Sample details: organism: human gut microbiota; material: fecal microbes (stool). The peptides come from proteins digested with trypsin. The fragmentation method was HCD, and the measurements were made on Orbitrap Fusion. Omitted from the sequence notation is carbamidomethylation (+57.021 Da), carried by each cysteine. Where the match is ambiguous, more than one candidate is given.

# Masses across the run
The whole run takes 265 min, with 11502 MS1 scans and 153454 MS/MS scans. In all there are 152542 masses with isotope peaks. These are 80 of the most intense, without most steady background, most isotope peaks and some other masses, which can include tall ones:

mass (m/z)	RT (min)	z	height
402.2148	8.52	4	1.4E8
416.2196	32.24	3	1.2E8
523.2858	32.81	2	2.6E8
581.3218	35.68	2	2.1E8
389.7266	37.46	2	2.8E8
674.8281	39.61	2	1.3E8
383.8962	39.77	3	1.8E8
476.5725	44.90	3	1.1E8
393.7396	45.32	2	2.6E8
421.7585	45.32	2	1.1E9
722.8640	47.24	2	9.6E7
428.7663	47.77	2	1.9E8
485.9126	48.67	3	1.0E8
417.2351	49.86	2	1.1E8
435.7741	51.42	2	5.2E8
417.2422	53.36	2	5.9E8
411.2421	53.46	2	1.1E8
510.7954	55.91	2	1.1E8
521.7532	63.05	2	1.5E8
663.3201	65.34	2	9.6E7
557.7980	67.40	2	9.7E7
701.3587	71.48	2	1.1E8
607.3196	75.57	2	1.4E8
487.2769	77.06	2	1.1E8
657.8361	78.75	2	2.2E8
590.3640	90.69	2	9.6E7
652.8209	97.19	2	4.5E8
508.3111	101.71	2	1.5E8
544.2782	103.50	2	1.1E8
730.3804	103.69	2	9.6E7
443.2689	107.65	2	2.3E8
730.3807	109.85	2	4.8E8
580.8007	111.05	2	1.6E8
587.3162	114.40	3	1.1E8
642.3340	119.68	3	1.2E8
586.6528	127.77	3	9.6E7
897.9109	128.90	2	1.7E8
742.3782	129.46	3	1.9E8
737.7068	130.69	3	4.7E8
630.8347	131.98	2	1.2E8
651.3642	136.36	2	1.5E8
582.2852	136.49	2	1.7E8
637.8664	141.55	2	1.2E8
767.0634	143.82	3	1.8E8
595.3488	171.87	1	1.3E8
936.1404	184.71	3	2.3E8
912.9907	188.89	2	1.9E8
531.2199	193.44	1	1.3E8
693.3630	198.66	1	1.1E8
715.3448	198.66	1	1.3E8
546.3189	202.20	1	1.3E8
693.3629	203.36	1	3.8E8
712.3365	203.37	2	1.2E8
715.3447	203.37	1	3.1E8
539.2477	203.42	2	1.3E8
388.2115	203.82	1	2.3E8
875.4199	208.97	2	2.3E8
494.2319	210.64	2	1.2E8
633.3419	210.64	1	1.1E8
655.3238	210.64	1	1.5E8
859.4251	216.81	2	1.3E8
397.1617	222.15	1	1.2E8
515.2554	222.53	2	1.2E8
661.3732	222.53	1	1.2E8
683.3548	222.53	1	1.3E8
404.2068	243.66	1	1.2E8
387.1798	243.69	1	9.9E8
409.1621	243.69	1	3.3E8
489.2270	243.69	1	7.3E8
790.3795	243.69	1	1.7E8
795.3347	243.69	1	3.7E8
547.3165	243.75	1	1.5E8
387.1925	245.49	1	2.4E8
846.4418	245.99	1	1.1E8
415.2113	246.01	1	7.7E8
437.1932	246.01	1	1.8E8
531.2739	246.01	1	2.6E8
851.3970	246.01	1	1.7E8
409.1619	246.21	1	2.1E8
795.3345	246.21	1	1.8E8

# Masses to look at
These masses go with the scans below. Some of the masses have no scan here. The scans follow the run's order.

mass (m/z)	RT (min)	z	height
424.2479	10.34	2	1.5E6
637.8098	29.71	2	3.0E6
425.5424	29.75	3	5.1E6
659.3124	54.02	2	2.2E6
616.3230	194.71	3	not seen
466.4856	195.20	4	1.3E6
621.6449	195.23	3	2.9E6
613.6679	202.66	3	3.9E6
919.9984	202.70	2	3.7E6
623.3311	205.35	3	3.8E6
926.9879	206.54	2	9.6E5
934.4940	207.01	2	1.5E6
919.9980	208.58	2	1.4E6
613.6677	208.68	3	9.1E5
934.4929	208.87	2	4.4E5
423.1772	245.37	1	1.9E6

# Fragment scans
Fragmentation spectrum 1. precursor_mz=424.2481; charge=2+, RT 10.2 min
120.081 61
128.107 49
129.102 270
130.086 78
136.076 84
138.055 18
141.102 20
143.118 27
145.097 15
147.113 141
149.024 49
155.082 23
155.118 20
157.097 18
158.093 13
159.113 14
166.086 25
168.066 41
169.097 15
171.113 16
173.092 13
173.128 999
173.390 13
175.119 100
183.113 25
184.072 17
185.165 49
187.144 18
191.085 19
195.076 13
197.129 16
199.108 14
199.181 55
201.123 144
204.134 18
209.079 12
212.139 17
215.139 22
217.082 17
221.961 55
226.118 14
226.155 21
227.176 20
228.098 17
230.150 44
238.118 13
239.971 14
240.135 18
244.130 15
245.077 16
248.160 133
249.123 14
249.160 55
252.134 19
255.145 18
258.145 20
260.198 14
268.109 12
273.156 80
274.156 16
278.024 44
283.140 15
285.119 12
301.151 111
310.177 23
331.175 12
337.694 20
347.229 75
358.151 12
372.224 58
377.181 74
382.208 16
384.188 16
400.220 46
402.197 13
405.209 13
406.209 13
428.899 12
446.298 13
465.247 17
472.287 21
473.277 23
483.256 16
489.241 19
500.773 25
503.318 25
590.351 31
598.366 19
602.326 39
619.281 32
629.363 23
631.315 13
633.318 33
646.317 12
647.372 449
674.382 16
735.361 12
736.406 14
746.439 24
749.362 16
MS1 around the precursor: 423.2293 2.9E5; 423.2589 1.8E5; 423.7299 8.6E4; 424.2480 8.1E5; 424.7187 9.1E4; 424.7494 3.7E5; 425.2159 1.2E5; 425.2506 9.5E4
Candidates:
- TVGSGVVTK: very strong, 99%
Annotation: y1-H2O (129.10) | y1-NH3 (130.09) | y1 (147.11) | int(VG) (157.10) | a2 (173.13) | b2-H2O (183.11) | b2 (201.12) | y4-NH3²⁺ (215.14) | int(VGS-H2O) (226.12) | a3 (230.15) | b3-H2O (240.14) | int(VGS) (244.13) | y2 (248.16) | b3 (258.15) | int(VGSG) (301.15) | y3 (347.23) | b5-H2O (384.19) | b5 (402.20) | y4 (446.30) | b6-H2O (483.26) | y5 (503.32) | y6 (590.35) | y7-H2O (629.36) | y7 (647.37) | y8 (746.44)

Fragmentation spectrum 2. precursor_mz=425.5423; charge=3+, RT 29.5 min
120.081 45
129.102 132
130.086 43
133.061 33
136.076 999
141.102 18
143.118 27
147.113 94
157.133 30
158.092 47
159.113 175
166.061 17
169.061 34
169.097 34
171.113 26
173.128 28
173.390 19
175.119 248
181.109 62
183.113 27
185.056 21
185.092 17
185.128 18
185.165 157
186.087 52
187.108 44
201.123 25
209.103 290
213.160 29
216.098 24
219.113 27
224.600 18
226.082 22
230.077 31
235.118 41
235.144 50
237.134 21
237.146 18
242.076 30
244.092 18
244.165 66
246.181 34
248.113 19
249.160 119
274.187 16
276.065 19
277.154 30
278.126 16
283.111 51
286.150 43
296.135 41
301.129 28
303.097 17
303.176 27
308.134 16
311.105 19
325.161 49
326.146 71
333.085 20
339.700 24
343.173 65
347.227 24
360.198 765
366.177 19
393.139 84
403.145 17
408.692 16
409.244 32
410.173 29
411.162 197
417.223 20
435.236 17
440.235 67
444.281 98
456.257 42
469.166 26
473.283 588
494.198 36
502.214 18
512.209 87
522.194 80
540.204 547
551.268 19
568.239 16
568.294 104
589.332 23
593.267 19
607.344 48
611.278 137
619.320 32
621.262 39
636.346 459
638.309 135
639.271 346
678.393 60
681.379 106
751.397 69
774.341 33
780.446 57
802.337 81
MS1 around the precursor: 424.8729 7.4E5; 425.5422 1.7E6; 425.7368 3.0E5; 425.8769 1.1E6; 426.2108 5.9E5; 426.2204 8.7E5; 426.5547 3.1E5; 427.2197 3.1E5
Candidates:
- HASDEVYLGQR: very strong, 98%
Annotation: Imm-Y (136.08) | int(LG-CO) (143.12) | y1-NH3 (158.09) | int(LG) (171.11) | y1 (175.12) | a2 (181.11) | int(GQ) (186.09) | b2 (209.10) | y4²⁺ (237.15) | int(YL-CO) (249.16) | int(YL) (277.15) | b3-H2O (278.13) | y2-NH3 (286.15) | b3 (296.14) | y2 (303.18) | y3-NH3 (343.17) | y3 (360.20) | int(ASDE) (403.15) | b4 (411.16) | y4-NH3 (456.26) | y4 (473.28) | a5 (512.21) | b5-H2O (522.19) | b5 (540.20) | a6 (611.28) | y5-NH3 (619.32) | b6-H2O (621.26) | y5 (636.35) | b6 (639.27) | a7 (774.34) | b7 (802.34)

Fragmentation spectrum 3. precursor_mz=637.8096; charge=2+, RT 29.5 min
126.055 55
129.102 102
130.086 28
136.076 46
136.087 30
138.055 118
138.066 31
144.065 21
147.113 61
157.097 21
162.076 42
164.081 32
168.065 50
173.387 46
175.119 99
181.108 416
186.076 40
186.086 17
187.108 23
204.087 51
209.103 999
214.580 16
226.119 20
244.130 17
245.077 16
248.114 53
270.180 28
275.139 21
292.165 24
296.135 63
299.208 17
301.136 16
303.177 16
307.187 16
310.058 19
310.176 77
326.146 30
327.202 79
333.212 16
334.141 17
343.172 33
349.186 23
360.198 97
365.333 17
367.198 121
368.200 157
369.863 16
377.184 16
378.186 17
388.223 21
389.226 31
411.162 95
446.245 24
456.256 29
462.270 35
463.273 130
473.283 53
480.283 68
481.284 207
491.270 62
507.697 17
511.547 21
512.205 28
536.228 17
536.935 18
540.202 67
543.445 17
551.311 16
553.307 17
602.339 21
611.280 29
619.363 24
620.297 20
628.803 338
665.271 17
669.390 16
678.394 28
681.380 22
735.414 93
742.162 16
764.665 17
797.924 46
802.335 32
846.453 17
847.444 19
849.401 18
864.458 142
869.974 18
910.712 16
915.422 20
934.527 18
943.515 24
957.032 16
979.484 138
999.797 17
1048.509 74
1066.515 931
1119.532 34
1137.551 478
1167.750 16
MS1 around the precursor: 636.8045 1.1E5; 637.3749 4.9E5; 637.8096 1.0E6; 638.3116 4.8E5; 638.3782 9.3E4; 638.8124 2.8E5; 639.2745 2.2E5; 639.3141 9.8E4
The same neutral mass as scan 2, at another charge and at about the same time. Shared peaks include that scan's b3, b4, b5, b7, y1, y2, y3 and y4.
Candidates:
- HASDEVYLGQR: very strong, 99%
Annotation: Imm-Y (136.08) | y1 (175.12) | a2 (181.11) | int(GQ) (186.09) | b2 (209.10) | int(DE) (245.08) | b3 (296.14) | y2 (303.18) | y3-NH3 (343.17) | y3 (360.20) | b4 (411.16) | y4-NH3 (456.26) | y4 (473.28) | b5 (540.20) | parent-H2O²⁺ (628.80) | y6 (735.41) | b7 (802.34) | y7-H2O (846.45) | y7 (864.46) | b8 (915.42) | y8 (979.48) | y9-H2O (1048.51) | y9 (1066.52) | y10-H2O (1119.53) | y10 (1137.55)

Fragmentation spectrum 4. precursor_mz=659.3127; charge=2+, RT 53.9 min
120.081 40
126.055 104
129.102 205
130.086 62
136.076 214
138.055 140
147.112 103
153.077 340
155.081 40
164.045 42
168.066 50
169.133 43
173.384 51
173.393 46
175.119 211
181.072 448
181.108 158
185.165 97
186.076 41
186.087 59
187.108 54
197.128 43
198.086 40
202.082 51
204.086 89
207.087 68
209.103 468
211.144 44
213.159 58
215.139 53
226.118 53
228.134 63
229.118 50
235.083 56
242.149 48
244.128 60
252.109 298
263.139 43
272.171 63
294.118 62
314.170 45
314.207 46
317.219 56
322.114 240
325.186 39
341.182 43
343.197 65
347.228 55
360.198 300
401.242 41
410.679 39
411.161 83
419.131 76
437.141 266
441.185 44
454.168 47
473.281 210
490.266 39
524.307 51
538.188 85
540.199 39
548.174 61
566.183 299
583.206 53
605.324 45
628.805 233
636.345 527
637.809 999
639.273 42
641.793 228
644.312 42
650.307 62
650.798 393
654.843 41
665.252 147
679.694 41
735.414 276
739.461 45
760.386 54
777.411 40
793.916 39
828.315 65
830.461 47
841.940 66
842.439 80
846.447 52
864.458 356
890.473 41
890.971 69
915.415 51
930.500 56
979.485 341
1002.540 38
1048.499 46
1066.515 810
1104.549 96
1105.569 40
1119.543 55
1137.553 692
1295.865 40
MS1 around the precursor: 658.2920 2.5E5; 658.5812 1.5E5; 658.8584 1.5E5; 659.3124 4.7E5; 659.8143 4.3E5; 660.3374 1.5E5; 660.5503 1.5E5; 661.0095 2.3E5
Against scan 2, the neutral mass is about 43.01 Da heavier. The peaks in common include scan 2's y1, y3, y4 and y5. Shifted by that mass: that scan's b2 to 252.11, b4 to 454.17, b5 to 583.21.
Candidates:
- [+43.0058]-HASDEVYLGQR: strong, 90%
Annotation: Imm-Y (136.08) | a1 (153.08) | y1 (175.12) | b1 (181.07) | int(GQ) (186.09) | int(EV) (229.12) | b2 (252.11) | int(VY) (263.14) | y3 (360.20) | b4 (454.17) | y4 (473.28) | b5 (583.21) | y5 (636.35) | parent-H2O²⁺ (650.31) | parent-NH3²⁺ (650.80) | y6 (735.41) | y7-H2O (846.45) | y7 (864.46) | y8 (979.49) | y9-H2O (1048.50) | y9 (1066.52) | y10-H2O (1119.54) | y10 (1137.55)

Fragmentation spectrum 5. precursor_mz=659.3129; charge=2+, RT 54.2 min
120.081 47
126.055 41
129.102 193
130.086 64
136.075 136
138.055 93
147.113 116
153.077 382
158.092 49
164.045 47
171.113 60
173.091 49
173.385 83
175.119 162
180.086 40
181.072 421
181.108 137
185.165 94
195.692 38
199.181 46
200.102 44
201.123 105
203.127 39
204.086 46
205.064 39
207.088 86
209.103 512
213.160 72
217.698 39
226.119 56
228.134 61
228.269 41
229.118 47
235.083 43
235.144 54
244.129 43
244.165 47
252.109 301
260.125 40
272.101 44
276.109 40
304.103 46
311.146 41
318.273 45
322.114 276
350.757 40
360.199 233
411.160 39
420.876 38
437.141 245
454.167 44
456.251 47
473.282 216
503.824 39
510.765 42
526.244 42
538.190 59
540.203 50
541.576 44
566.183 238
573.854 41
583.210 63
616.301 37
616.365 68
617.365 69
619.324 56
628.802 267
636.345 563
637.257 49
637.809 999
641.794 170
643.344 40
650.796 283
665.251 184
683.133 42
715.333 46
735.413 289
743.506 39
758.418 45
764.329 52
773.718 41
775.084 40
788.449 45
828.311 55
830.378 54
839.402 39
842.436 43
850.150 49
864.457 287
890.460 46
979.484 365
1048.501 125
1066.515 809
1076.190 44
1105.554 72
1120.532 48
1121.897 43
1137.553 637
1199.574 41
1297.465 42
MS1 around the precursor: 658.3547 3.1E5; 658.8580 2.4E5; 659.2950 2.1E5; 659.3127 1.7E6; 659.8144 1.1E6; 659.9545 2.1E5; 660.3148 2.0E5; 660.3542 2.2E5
The same precursor as scan 4 and at about the same time. Recurring here: that scan's y3, y4, y5, y6, y7, y8, y9 and y10.
Candidates:
- [+43.0058]-HASDEVYLGQR: strong, 90%
Annotation: Imm-Y (136.08) | a1 (153.08) | y1-NH3 (158.09) | int(LG) (171.11) | y1 (175.12) | b1 (181.07) | int(EV-CO) (201.12) | int(EV) (229.12) | b2 (252.11) | a3 (311.15) | y3 (360.20) | b4 (454.17) | y4-NH3 (456.25) | y4 (473.28) | b5 (583.21) | y5-NH3 (619.32) | y5 (636.35) | parent-NH3²⁺ (650.80) | y6 (735.41) | y7 (864.46) | y8 (979.48) | y9-H2O (1048.50) | y9 (1066.52) | y10-NH3 (1120.53) | y10 (1137.55)

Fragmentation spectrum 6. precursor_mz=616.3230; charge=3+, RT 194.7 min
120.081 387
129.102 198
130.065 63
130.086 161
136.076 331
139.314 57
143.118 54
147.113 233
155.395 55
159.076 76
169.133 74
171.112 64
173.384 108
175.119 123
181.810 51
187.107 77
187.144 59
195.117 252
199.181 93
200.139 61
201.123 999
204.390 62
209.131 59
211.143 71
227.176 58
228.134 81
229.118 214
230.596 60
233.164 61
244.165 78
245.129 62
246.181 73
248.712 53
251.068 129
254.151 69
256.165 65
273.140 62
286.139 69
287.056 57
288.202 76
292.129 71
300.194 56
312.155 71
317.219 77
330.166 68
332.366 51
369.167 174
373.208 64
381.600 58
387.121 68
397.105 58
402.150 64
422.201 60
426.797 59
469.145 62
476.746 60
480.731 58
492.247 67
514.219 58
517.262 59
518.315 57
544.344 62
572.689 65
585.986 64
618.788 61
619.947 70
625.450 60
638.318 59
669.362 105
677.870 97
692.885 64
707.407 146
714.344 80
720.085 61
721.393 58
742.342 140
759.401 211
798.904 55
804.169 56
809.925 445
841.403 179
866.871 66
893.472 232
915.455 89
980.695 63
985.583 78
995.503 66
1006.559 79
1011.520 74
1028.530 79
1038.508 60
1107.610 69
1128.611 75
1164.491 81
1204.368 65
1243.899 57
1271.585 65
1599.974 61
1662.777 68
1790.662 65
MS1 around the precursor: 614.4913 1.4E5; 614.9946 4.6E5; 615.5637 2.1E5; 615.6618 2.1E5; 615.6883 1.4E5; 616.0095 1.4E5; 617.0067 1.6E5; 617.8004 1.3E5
Candidates:
- DLTYQVVLGEYNLAVK plus a sodium ion in place of a proton (+21.982 Da), site not determined: strong, 90%
Annotation: y1-H2O (129.10) | y1-NH3 (130.09) | Imm-Y (136.08) | y1 (147.11) | a2 (201.12) | b2 (229.12) | y2 (246.18) | y3-NH3 (300.19) | b3-H2O (312.16) | y3 (317.22) | b3 (330.17) | int(TYQV) (492.25) | y5 (544.34) | y12-NH3²⁺ (669.36) | y12²⁺ (677.87) | y6 (707.41) | y13²⁺ (759.40) | y14²⁺ (809.93) | y7-NH3 (841.40) | y8 (915.46) | y9-NH3 (1011.52) | y9 (1028.53)

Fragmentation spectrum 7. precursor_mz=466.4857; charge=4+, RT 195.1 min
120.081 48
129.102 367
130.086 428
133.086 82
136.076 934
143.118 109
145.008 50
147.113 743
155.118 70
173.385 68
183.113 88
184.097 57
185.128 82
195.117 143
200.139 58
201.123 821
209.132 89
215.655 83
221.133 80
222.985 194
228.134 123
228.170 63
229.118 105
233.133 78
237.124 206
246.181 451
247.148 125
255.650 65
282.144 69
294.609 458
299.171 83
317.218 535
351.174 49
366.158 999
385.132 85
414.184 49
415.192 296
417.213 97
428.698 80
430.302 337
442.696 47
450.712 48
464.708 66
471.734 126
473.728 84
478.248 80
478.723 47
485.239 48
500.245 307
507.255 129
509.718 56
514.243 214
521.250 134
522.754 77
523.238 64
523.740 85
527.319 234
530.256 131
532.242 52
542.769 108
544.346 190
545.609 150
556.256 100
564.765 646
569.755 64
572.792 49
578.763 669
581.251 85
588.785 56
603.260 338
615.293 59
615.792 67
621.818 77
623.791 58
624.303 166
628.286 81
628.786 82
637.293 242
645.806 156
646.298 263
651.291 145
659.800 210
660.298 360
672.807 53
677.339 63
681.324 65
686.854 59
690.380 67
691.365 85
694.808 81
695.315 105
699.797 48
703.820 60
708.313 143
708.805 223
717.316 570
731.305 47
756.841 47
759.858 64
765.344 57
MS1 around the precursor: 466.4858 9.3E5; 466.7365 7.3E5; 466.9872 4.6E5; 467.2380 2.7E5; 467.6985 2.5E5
Compared with scan 6, this peptide measures about 15.97 Da heavier. Shared peaks include that scan's b2, y1, y2, y3 and y5.
Candidates:
- DLTYQVVLGEYNLAVK and a calcium ion in place of two protons (+37.947 Da), position not fixed by the fragments: strong, 90%
Annotation: y1-H2O (129.10) | y1-NH3 (130.09) | Imm-Y (136.08) | y1 (147.11) | a2 (201.12) | y4²⁺ (215.66) | y2-H2O (228.17) | b2 (229.12) | y2 (246.18) | int(NLA) (299.17) | y3 (317.22) | y7-H2O²⁺ (428.70) | y4 (430.30) | y9-NH3²⁺ (514.24) | y9²⁺ (522.75) | y5-NH3 (527.32) | y5 (544.35) | y11²⁺ (621.82) | y12-NH3²⁺ (677.34) | y6-NH3 (690.38)

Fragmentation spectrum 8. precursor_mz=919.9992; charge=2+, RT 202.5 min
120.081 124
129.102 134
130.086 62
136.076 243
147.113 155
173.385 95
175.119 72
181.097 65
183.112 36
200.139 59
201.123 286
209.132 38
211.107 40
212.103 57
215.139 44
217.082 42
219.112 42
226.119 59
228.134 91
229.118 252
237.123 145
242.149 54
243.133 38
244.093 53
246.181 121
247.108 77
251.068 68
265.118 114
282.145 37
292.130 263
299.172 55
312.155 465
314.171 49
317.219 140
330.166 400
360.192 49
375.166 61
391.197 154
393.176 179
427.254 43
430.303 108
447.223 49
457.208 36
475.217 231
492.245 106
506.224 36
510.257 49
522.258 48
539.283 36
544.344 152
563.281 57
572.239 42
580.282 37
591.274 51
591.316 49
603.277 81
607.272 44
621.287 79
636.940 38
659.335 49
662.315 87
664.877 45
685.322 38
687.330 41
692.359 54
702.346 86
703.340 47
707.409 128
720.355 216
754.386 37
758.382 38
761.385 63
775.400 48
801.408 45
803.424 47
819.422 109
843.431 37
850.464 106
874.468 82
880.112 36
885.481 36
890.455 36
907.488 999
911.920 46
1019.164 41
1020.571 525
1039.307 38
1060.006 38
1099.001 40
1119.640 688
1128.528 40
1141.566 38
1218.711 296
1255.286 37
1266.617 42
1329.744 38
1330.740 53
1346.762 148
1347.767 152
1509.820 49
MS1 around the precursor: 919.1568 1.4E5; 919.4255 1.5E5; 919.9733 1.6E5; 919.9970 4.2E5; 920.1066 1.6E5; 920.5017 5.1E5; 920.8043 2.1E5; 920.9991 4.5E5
Relative to scan 6, this peptide measures about 7.96 Da lighter. The peaks in common include scan 6's b2, b3, y1, y2, y3, y5 and y6. Moved by the same mass: scan 6's y8 to 907.49, y9 to 1020.57.
Candidates:
- DLTYQVVLGE[+14.0157]YNLAVK: strong, 90%
Annotation: y1-H2O (129.10) | y1-NH3 (130.09) | Imm-Y (136.08) | y1 (147.11) | int(QV-CO) (200.14) | a2 (201.12) | b2-H2O (211.11) | int(LT) (215.14) | int(QV) (228.13) | b2 (229.12) | int(TY-CO) (237.12) | y2 (246.18) | int(TY-H2O) (247.11) | int(TY) (265.12) | int(YQ) (292.13) | int(NLA) (299.17) | b3-H2O (312.16) | int(LGE[+14.0157]) (314.17) | y3 (317.22) | b3 (330.17) | int(TYQ-H2O) (375.17) | int(YQV) (391.20) | int(TYQ) (393.18) | y4 (430.30) | b4-H2O (475.22) | int(TYQV) (492.25) | y5 (544.34) | b5-H2O (603.28) | b5 (621.29) | y12-H2O²⁺ (664.88) | a6 (692.36) | b6-H2O (702.35) | y6 (707.41) | b6 (720.36) | b7-H2O (801.41) | b7 (819.42) | y7 (850.46) | y8-NH3 (890.46) | y8 (907.49) | y9 (1020.57) | y10 (1119.64) | y11 (1218.71) | y12-NH3 (1329.74) | y12-NH3 isotope (1330.74) | y12 (1346.76) | y12 isotope (1347.77) | y13 (1509.82)

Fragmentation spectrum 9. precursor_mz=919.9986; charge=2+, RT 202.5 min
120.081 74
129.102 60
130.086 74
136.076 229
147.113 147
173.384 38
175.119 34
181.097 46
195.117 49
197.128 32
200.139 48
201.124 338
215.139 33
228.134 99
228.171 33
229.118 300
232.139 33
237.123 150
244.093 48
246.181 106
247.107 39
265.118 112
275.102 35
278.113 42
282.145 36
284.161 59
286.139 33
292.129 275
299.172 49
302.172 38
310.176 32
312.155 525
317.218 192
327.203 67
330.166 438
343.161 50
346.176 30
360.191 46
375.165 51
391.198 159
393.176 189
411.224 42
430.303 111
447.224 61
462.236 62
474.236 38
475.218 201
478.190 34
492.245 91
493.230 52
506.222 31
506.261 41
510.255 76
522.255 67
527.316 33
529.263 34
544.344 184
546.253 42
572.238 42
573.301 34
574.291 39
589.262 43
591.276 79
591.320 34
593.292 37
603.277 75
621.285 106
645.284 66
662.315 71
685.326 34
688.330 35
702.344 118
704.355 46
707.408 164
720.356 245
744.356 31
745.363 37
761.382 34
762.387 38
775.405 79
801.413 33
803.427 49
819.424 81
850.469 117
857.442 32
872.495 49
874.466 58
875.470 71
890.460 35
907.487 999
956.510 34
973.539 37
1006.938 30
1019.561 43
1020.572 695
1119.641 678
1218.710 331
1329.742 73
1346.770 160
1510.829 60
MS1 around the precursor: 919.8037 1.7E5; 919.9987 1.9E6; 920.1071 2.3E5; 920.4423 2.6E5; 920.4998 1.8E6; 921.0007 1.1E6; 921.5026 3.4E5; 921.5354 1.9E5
Same precursor as scan 8 and at about the same time. Shared peaks include scan 8's y5, y6, y7, y8, y9, y10, y11 and y12.
Candidates:
- DLTYQVVLGE[+14.0157]YNLAVK: strong, 90%
Annotation: y1-H2O (129.10) | y1-NH3 (130.09) | Imm-Y (136.08) | y1 (147.11) | int(LT-H2O) (197.13) | int(QV-CO) (200.14) | a2 (201.12) | int(LT) (215.14) | int(QV) (228.13) | y2-H2O (228.17) | b2 (229.12) | int(TY-CO) (237.12) | y2 (246.18) | int(TY-H2O) (247.11) | int(TY) (265.12) | int(YN) (278.11) | int(YQ) (292.13) | int(NLA) (299.17) | a3 (302.17) | b3-H2O (312.16) | y3 (317.22) | int(QVV) (327.20) | b3 (330.17) | int(TYQ-H2O) (375.17) | int(YQV) (391.20) | int(TYQ) (393.18) | y4 (430.30) | int(YNLA) (462.24) | b4-H2O (475.22) | int(GE[+14.0157]YN) (478.19) | int(TYQV) (492.25) | b4 (493.23) | int(LTYQ) (506.26) | y5-NH3 (527.32) | y5 (544.34) | a5 (593.29) | b5-H2O (603.28) | b5 (621.29) | b6-H2O (702.34) | y6 (707.41) | b6 (720.36) | b7-H2O (801.41) | b7 (819.42) | y7 (850.47) | y8-NH3 (890.46) | y8 (907.49) | y9 (1020.57) | y10 (1119.64) | y11 (1218.71) | y12-NH3 (1329.74) | y12 (1346.77)

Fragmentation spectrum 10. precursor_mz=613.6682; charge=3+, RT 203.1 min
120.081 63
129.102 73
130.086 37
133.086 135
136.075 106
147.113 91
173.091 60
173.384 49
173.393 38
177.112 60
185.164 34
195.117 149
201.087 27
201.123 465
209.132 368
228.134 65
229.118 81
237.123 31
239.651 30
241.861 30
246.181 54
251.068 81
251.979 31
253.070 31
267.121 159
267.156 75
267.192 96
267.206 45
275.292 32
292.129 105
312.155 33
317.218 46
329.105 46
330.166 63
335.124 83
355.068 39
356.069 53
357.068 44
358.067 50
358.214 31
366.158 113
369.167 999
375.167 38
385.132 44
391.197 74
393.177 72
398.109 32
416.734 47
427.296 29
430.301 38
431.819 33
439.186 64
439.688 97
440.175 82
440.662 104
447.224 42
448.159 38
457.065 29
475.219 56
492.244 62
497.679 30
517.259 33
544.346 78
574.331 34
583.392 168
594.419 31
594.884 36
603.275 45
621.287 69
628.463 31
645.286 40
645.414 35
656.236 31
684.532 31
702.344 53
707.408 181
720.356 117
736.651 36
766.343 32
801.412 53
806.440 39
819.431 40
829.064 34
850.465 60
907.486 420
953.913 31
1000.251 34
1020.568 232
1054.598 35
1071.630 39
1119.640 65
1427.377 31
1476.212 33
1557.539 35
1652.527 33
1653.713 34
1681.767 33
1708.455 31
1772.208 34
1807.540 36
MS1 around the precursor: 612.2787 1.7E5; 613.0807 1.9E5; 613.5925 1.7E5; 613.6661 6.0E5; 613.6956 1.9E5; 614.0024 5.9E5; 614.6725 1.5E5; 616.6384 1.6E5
The same neutral mass as scan 9, in a different charge state. Recurring here: scan 9's y3, y4, y5, y6, y7, y8, y9 and y10.
Candidates:
- DLTYQVVLGE[+14.0157]YNLAVK: strong, 90%
Annotation: y1-H2O (129.10) | y1-NH3 (130.09) | Imm-Y (136.08) | y1 (147.11) | a2 (201.12) | b2 (229.12) | y2 (246.18) | b3-H2O (312.16) | y3 (317.22) | b3 (330.17) | int(TYQ-H2O) (375.17) | int(YQV) (391.20) | int(TYQ) (393.18) | y7-H2O²⁺ (416.73) | y4 (430.30) | b4-H2O (475.22) | int(TYQV) (492.24) | y5 (544.35) | b5-H2O (603.28) | b5 (621.29) | b6-H2O (702.34) | y6 (707.41) | b6 (720.36) | b7-H2O (801.41) | b7 (819.43) | y7 (850.47) | y8 (907.49) | y9 (1020.57) | y10 (1119.64)

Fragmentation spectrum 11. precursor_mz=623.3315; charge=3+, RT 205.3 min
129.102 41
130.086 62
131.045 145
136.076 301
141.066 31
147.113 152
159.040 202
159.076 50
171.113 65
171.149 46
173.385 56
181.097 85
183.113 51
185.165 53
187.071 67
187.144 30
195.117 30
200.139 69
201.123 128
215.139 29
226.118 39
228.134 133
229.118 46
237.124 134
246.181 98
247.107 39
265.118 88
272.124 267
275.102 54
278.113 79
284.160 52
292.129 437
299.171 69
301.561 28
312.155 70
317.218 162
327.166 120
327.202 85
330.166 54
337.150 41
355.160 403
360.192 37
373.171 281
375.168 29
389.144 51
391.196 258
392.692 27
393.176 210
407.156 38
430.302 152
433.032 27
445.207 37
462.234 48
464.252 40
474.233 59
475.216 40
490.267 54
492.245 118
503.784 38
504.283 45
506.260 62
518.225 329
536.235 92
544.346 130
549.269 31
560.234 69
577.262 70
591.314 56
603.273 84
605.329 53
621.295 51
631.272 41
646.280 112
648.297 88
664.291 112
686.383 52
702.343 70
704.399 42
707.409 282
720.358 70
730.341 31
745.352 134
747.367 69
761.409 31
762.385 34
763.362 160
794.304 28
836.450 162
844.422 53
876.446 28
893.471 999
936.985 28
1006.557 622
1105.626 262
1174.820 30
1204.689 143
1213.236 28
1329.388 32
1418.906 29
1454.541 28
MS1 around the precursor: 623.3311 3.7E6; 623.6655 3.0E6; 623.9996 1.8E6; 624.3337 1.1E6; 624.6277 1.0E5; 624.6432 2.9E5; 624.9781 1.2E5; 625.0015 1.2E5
Against scan 7, the neutral mass is about 5.06 Da heavier. Shared peaks include that scan's y1, y2, y3, y4 and y5.
Candidates:
- [+43.0058]-DLTYQVVLGEYNLAVK: strong, 85%
Annotation: y1-H2O (129.10) | y1-NH3 (130.09) | a1 (131.05) | Imm-Y (136.08) | y1 (147.11) | b1 (159.04) | int(GE-CO) (159.08) | int(LG) (171.11) | int(GE) (187.07) | int(LT-CO) (187.14) | int(QV-CO) (200.14) | int(LT) (215.14) | int(QV) (228.13) | int(TY-CO) (237.12) | y2 (246.18) | int(TY-H2O) (247.11) | int(TY) (265.12) | b2 (272.12) | int(YN) (278.11) | int(YQ) (292.13) | int(NLA) (299.17) | y3 (317.22) | int(QVV) (327.20) | b3-H2O (355.16) | b3 (373.17) | int(TYQ-H2O) (375.17) | int(EYN-H2O) (389.14) | int(YQV) (391.20) | int(TYQ) (393.18) | int(EYN) (407.16) | y4 (430.30) | int(YNLA) (462.23) | int(YQVV) (490.27) | int(TYQV) (492.25) | y9²⁺ (503.78) | y9²⁺ isotope (504.28) | int(LTYQ) (506.26) | b4-H2O (518.23) | b4 (536.24) | y5 (544.35) | b5-H2O (646.28) | b5 (664.29) | y6 (707.41) | b6-H2O (745.35) | b6 (763.36) | y7 (836.45) | b7-H2O (844.42) | y8-NH3 (876.45) | y8 (893.47) | y9 (1006.56) | y10 (1105.63) | y11 (1204.69)

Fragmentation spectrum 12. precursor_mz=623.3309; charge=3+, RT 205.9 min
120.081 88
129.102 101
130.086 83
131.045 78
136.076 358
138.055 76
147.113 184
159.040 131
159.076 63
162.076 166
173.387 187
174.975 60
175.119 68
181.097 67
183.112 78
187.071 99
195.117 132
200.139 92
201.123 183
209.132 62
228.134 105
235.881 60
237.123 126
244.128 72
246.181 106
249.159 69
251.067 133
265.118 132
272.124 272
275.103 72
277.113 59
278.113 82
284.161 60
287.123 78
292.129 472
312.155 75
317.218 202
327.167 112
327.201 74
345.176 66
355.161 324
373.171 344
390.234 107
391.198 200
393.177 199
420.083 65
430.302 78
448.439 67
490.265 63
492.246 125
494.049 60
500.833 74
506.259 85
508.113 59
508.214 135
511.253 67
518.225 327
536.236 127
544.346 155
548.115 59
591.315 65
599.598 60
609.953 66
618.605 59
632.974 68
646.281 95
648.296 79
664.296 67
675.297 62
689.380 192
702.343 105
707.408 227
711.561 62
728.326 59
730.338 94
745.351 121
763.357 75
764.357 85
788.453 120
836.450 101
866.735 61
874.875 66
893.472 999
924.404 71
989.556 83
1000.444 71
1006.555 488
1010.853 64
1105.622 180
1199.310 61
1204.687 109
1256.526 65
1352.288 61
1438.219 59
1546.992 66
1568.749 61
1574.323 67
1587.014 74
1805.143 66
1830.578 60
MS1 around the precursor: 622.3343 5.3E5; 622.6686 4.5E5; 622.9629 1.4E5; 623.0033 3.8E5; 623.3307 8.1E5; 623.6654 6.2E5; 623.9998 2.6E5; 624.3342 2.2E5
The same precursor as scan 11. The peaks in common include that scan's y4, y5, y6, y7, y8, y9, y10 and y11.
Candidates:
- [+43.0058]-DLTYQVVLGEYNLAVK: strong, 85%
Annotation: y1-H2O (129.10) | y1-NH3 (130.09) | a1 (131.05) | Imm-Y (136.08) | y1 (147.11) | b1 (159.04) | int(GE-CO) (159.08) | int(GE) (187.07) | int(QV-CO) (200.14) | int(QV) (228.13) | int(TY-CO) (237.12) | a2 (244.13) | y2 (246.18) | int(TY) (265.12) | b2 (272.12) | int(YN) (278.11) | int(YQ) (292.13) | y3 (317.22) | int(QVV) (327.20) | a3 (345.18) | b3-H2O (355.16) | b3 (373.17) | int(YQV) (391.20) | int(TYQ) (393.18) | y4 (430.30) | int(YQVV) (490.27) | int(TYQV) (492.25) | int(LTYQ) (506.26) | b4-H2O (518.23) | b4 (536.24) | y5 (544.35) | b5-H2O (646.28) | b5 (664.30) | y6 (707.41) | b6-H2O (745.35) | b6 (763.36) | y7 (836.45) | y8 (893.47) | y9 (1006.56) | y10 (1105.62) | y11 (1204.69)

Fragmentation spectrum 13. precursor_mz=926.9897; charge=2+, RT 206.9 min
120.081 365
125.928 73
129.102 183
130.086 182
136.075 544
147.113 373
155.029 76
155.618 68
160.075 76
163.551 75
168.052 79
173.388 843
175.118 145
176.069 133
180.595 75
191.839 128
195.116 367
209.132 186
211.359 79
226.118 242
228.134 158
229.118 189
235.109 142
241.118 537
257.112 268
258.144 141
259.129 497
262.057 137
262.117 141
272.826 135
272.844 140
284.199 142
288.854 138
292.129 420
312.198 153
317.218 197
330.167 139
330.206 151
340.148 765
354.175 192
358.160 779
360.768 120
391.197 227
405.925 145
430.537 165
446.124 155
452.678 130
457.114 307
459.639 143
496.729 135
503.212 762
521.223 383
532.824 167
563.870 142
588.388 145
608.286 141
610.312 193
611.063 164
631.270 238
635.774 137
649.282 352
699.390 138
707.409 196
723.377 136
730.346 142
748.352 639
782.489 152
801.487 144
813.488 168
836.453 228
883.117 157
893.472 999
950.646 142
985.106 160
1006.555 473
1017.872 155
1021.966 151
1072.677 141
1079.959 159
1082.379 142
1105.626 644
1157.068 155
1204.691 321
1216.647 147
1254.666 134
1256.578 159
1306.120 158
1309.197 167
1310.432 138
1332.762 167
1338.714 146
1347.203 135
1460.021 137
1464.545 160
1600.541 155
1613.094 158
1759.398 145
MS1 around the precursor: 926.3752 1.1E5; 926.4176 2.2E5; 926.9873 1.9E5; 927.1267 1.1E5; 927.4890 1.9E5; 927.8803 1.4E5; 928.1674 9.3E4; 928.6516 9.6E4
Against scan 6, the neutral mass is about 6.02 Da heavier. Recurring here: that scan's y1, y3 and y6.
Candidates:
- [+27.9949]-DLTYQVVLGEYNLAVK: weak, 60%
- DLT[+27.9949]YQVVLGEYNLAVK: very weak, 25%
The site of the modification is ambiguous.
Annotation, assuming the first: y1-H2O (129.10) | y1-NH3 (130.09) | Imm-Y (136.08) | y1 (147.11) | int(QV) (228.13) | a2 (229.12) | b2 (257.11) | int(LAV) (284.20) | int(YQ) (292.13) | y3 (317.22) | a3 (330.17) | b3-H2O (340.15) | b3 (358.16) | int(YQV) (391.20) | b4-H2O (503.21) | b4 (521.22) | b5-H2O (631.27) | b5 (649.28) | y6 (707.41) | b6-H2O (730.35) | b6 (748.35) | y7 (836.45) | y8 (893.47) | y9 (1006.56) | y10 (1105.63) | y11 (1204.69) | y12 (1332.76)

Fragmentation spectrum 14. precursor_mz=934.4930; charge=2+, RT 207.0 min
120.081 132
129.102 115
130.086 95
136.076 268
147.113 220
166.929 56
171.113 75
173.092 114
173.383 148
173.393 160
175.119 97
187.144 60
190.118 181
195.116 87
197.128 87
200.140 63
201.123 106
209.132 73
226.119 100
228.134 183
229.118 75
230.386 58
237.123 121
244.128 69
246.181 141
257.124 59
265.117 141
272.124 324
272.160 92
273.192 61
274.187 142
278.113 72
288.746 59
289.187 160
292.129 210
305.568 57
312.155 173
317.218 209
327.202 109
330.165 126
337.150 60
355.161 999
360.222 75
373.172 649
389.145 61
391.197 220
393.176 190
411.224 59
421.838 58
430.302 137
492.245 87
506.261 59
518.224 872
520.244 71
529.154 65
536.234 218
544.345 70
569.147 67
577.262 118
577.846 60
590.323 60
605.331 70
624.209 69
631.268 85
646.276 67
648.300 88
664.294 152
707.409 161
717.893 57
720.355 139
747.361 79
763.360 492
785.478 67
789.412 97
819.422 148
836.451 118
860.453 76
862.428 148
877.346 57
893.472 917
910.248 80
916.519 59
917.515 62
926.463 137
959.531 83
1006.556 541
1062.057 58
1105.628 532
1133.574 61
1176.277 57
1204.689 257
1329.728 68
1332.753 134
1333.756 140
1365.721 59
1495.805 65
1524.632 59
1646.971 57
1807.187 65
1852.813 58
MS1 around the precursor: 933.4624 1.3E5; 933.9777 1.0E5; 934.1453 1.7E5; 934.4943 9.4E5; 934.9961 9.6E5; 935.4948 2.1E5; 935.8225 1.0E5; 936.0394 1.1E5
The same neutral mass as scan 12, at another charge. Recurring here: that scan's y4, y5, y6, y7, y8, y9, y10 and y11.
Candidates:
- [+43.0058]-DLTYQVVLGEYNLAVK: strong, 90%
Annotation: y1-H2O (129.10) | y1-NH3 (130.09) | Imm-Y (136.08) | y1 (147.11) | int(LG) (171.11) | int(QV-CO) (200.14) | int(QV) (228.13) | int(TY-CO) (237.12) | a2 (244.13) | y2 (246.18) | int(TY) (265.12) | b2 (272.12) | int(YN) (278.11) | int(YQ) (292.13) | y3 (317.22) | int(QVV) (327.20) | b3-H2O (355.16) | b3 (373.17) | int(YQV) (391.20) | int(TYQ) (393.18) | y4 (430.30) | int(TYQV) (492.25) | int(LTYQ) (506.26) | b4-H2O (518.22) | int(EYNL) (520.24) | b4 (536.23) | y5 (544.35) | b5-H2O (646.28) | b5 (664.29) | y6 (707.41) | b6 (763.36) | y7-NH3 (819.42) | y7 (836.45) | b7 (862.43) | y8 (893.47) | y9 (1006.56) | y10 (1105.63) | y11 (1204.69) | y12 (1332.75) | y12 isotope (1333.76) | y13 (1495.81)

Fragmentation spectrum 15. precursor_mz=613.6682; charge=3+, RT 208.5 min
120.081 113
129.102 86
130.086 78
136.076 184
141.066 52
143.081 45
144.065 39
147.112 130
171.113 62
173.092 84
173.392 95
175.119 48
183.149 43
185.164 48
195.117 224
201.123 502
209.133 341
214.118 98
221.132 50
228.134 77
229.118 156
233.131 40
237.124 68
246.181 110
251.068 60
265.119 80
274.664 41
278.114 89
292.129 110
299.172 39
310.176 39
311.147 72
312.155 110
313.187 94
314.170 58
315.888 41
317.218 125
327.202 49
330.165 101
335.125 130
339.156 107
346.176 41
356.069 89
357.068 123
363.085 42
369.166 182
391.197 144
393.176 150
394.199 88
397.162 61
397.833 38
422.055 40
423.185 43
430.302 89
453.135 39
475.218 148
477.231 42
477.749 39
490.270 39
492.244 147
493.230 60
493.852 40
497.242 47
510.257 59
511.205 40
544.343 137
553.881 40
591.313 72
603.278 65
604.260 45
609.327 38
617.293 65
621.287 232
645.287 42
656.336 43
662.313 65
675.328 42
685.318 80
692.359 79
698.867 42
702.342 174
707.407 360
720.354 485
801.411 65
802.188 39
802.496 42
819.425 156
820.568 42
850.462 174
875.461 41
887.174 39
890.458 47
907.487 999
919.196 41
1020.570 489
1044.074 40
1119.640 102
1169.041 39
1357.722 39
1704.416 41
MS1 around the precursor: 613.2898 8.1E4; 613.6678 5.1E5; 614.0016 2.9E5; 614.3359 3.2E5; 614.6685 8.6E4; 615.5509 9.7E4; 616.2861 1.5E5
The same precursor as scan 10, but 5 min later. The peaks in common include scan 10's y3, y4, y5, y6, y7, y8, y9 and y10.
Candidates:
- DLTYQVVLGE[+14.0157]YNLAVK: strong, 90%
Annotation: y1-H2O (129.10) | y1-NH3 (130.09) | Imm-Y (136.08) | y1 (147.11) | int(LG) (171.11) | a2 (201.12) | int(QV) (228.13) | b2 (229.12) | int(TY-CO) (237.12) | y2 (246.18) | int(TY) (265.12) | int(YN) (278.11) | int(YQ) (292.13) | int(NLA) (299.17) | b3-H2O (312.16) | int(LGE[+14.0157]) (314.17) | y3 (317.22) | int(QVV) (327.20) | b3 (330.17) | int(YQV) (391.20) | int(TYQ) (393.18) | y4 (430.30) | b4-H2O (475.22) | int(LGE[+14.0157]Y) (477.23) | int(TYQV) (492.24) | b4 (493.23) | y5 (544.34) | b5-H2O (603.28) | b5-NH3 (604.26) | b5 (621.29) | a6 (692.36) | b6-H2O (702.34) | y6 (707.41) | b6 (720.35) | b7-H2O (801.41) | b7 (819.43) | y7 (850.46) | y8-NH3 (890.46) | y8 (907.49) | y9 (1020.57) | y10 (1119.64)

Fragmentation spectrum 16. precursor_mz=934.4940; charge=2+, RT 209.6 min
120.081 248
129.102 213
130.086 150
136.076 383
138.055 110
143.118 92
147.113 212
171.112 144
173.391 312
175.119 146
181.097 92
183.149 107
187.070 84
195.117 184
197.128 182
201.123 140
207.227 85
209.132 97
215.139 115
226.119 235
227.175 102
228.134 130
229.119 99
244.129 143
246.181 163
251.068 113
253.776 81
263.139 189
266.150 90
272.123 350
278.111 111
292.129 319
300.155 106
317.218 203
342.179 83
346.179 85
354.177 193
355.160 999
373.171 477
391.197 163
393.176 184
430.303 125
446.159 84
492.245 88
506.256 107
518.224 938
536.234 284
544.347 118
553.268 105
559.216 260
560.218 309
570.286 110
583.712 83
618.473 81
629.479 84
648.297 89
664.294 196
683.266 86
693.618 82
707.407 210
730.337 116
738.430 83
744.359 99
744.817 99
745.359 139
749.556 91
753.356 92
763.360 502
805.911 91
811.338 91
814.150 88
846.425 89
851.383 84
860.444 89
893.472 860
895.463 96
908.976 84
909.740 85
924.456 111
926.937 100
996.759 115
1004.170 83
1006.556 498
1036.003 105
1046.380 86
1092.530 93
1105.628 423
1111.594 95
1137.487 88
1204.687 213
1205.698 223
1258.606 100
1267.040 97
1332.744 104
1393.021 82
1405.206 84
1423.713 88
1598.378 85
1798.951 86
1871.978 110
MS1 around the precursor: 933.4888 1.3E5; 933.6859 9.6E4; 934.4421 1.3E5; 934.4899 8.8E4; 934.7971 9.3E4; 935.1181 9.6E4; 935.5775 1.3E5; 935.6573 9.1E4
Same neutral mass as scan 11, at another charge, but 4 min later. The peaks in common include that scan's y3, y4, y5, y6, y8, y9, y10 and y11.
Candidates:
- [+43.0058]-DLTYQVVLGEYNLAVK: strong, 90%
Annotation: y1-H2O (129.10) | y1-NH3 (130.09) | Imm-Y (136.08) | int(LG-CO) (143.12) | y1 (147.11) | int(LG) (171.11) | int(GE) (187.07) | int(LT-H2O) (197.13) | int(LT) (215.14) | int(QV) (228.13) | a2 (244.13) | y2 (246.18) | b2 (272.12) | int(YN) (278.11) | int(YQ) (292.13) | int(LGE) (300.16) | y3 (317.22) | b3-H2O (355.16) | b3 (373.17) | int(YQV) (391.20) | int(TYQ) (393.18) | y4 (430.30) | int(TYQV) (492.25) | b4-H2O (518.22) | b4 (536.23) | y5 (544.35) | b5 (664.29) | y6 (707.41) | b6 (763.36) | y8 (893.47) | y9 (1006.56) | y10 (1105.63) | y11 (1204.69) | y11 isotope (1205.70) | y12 (1332.74)

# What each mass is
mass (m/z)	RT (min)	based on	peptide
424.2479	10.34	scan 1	TVGSGVVTK
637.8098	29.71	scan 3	HASDEVYLGQR
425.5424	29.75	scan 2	HASDEVYLGQR
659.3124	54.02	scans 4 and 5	[+43.0058]-HASDEVYLGQR
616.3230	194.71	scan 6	DLTYQVVLGEYNLAVK plus a sodium ion in place of a proton (+21.982 Da), site not determined
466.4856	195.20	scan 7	DLTYQVVLGEYNLAVK with a calcium ion in place of two protons (+37.947 Da); the site is not settled
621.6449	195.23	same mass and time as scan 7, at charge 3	DLTYQVVLGEYNLAVK plus a calcium ion in place of two protons (+37.947 Da), site not determined
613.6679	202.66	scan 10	DLTYQVVLGE[+14.0157]YNLAVK
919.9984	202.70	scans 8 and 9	DLTYQVVLGE[+14.0157]YNLAVK
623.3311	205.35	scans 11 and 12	[+43.0058]-DLTYQVVLGEYNLAVK
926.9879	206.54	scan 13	[+27.9949]-DLTYQVVLGEYNLAVK (site uncertain)
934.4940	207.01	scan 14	[+43.0058]-DLTYQVVLGEYNLAVK
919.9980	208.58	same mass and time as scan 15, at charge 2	DLTYQVVLGE[+14.0157]YNLAVK
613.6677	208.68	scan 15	DLTYQVVLGE[+14.0157]YNLAVK
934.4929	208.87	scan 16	[+43.0058]-DLTYQVVLGEYNLAVK
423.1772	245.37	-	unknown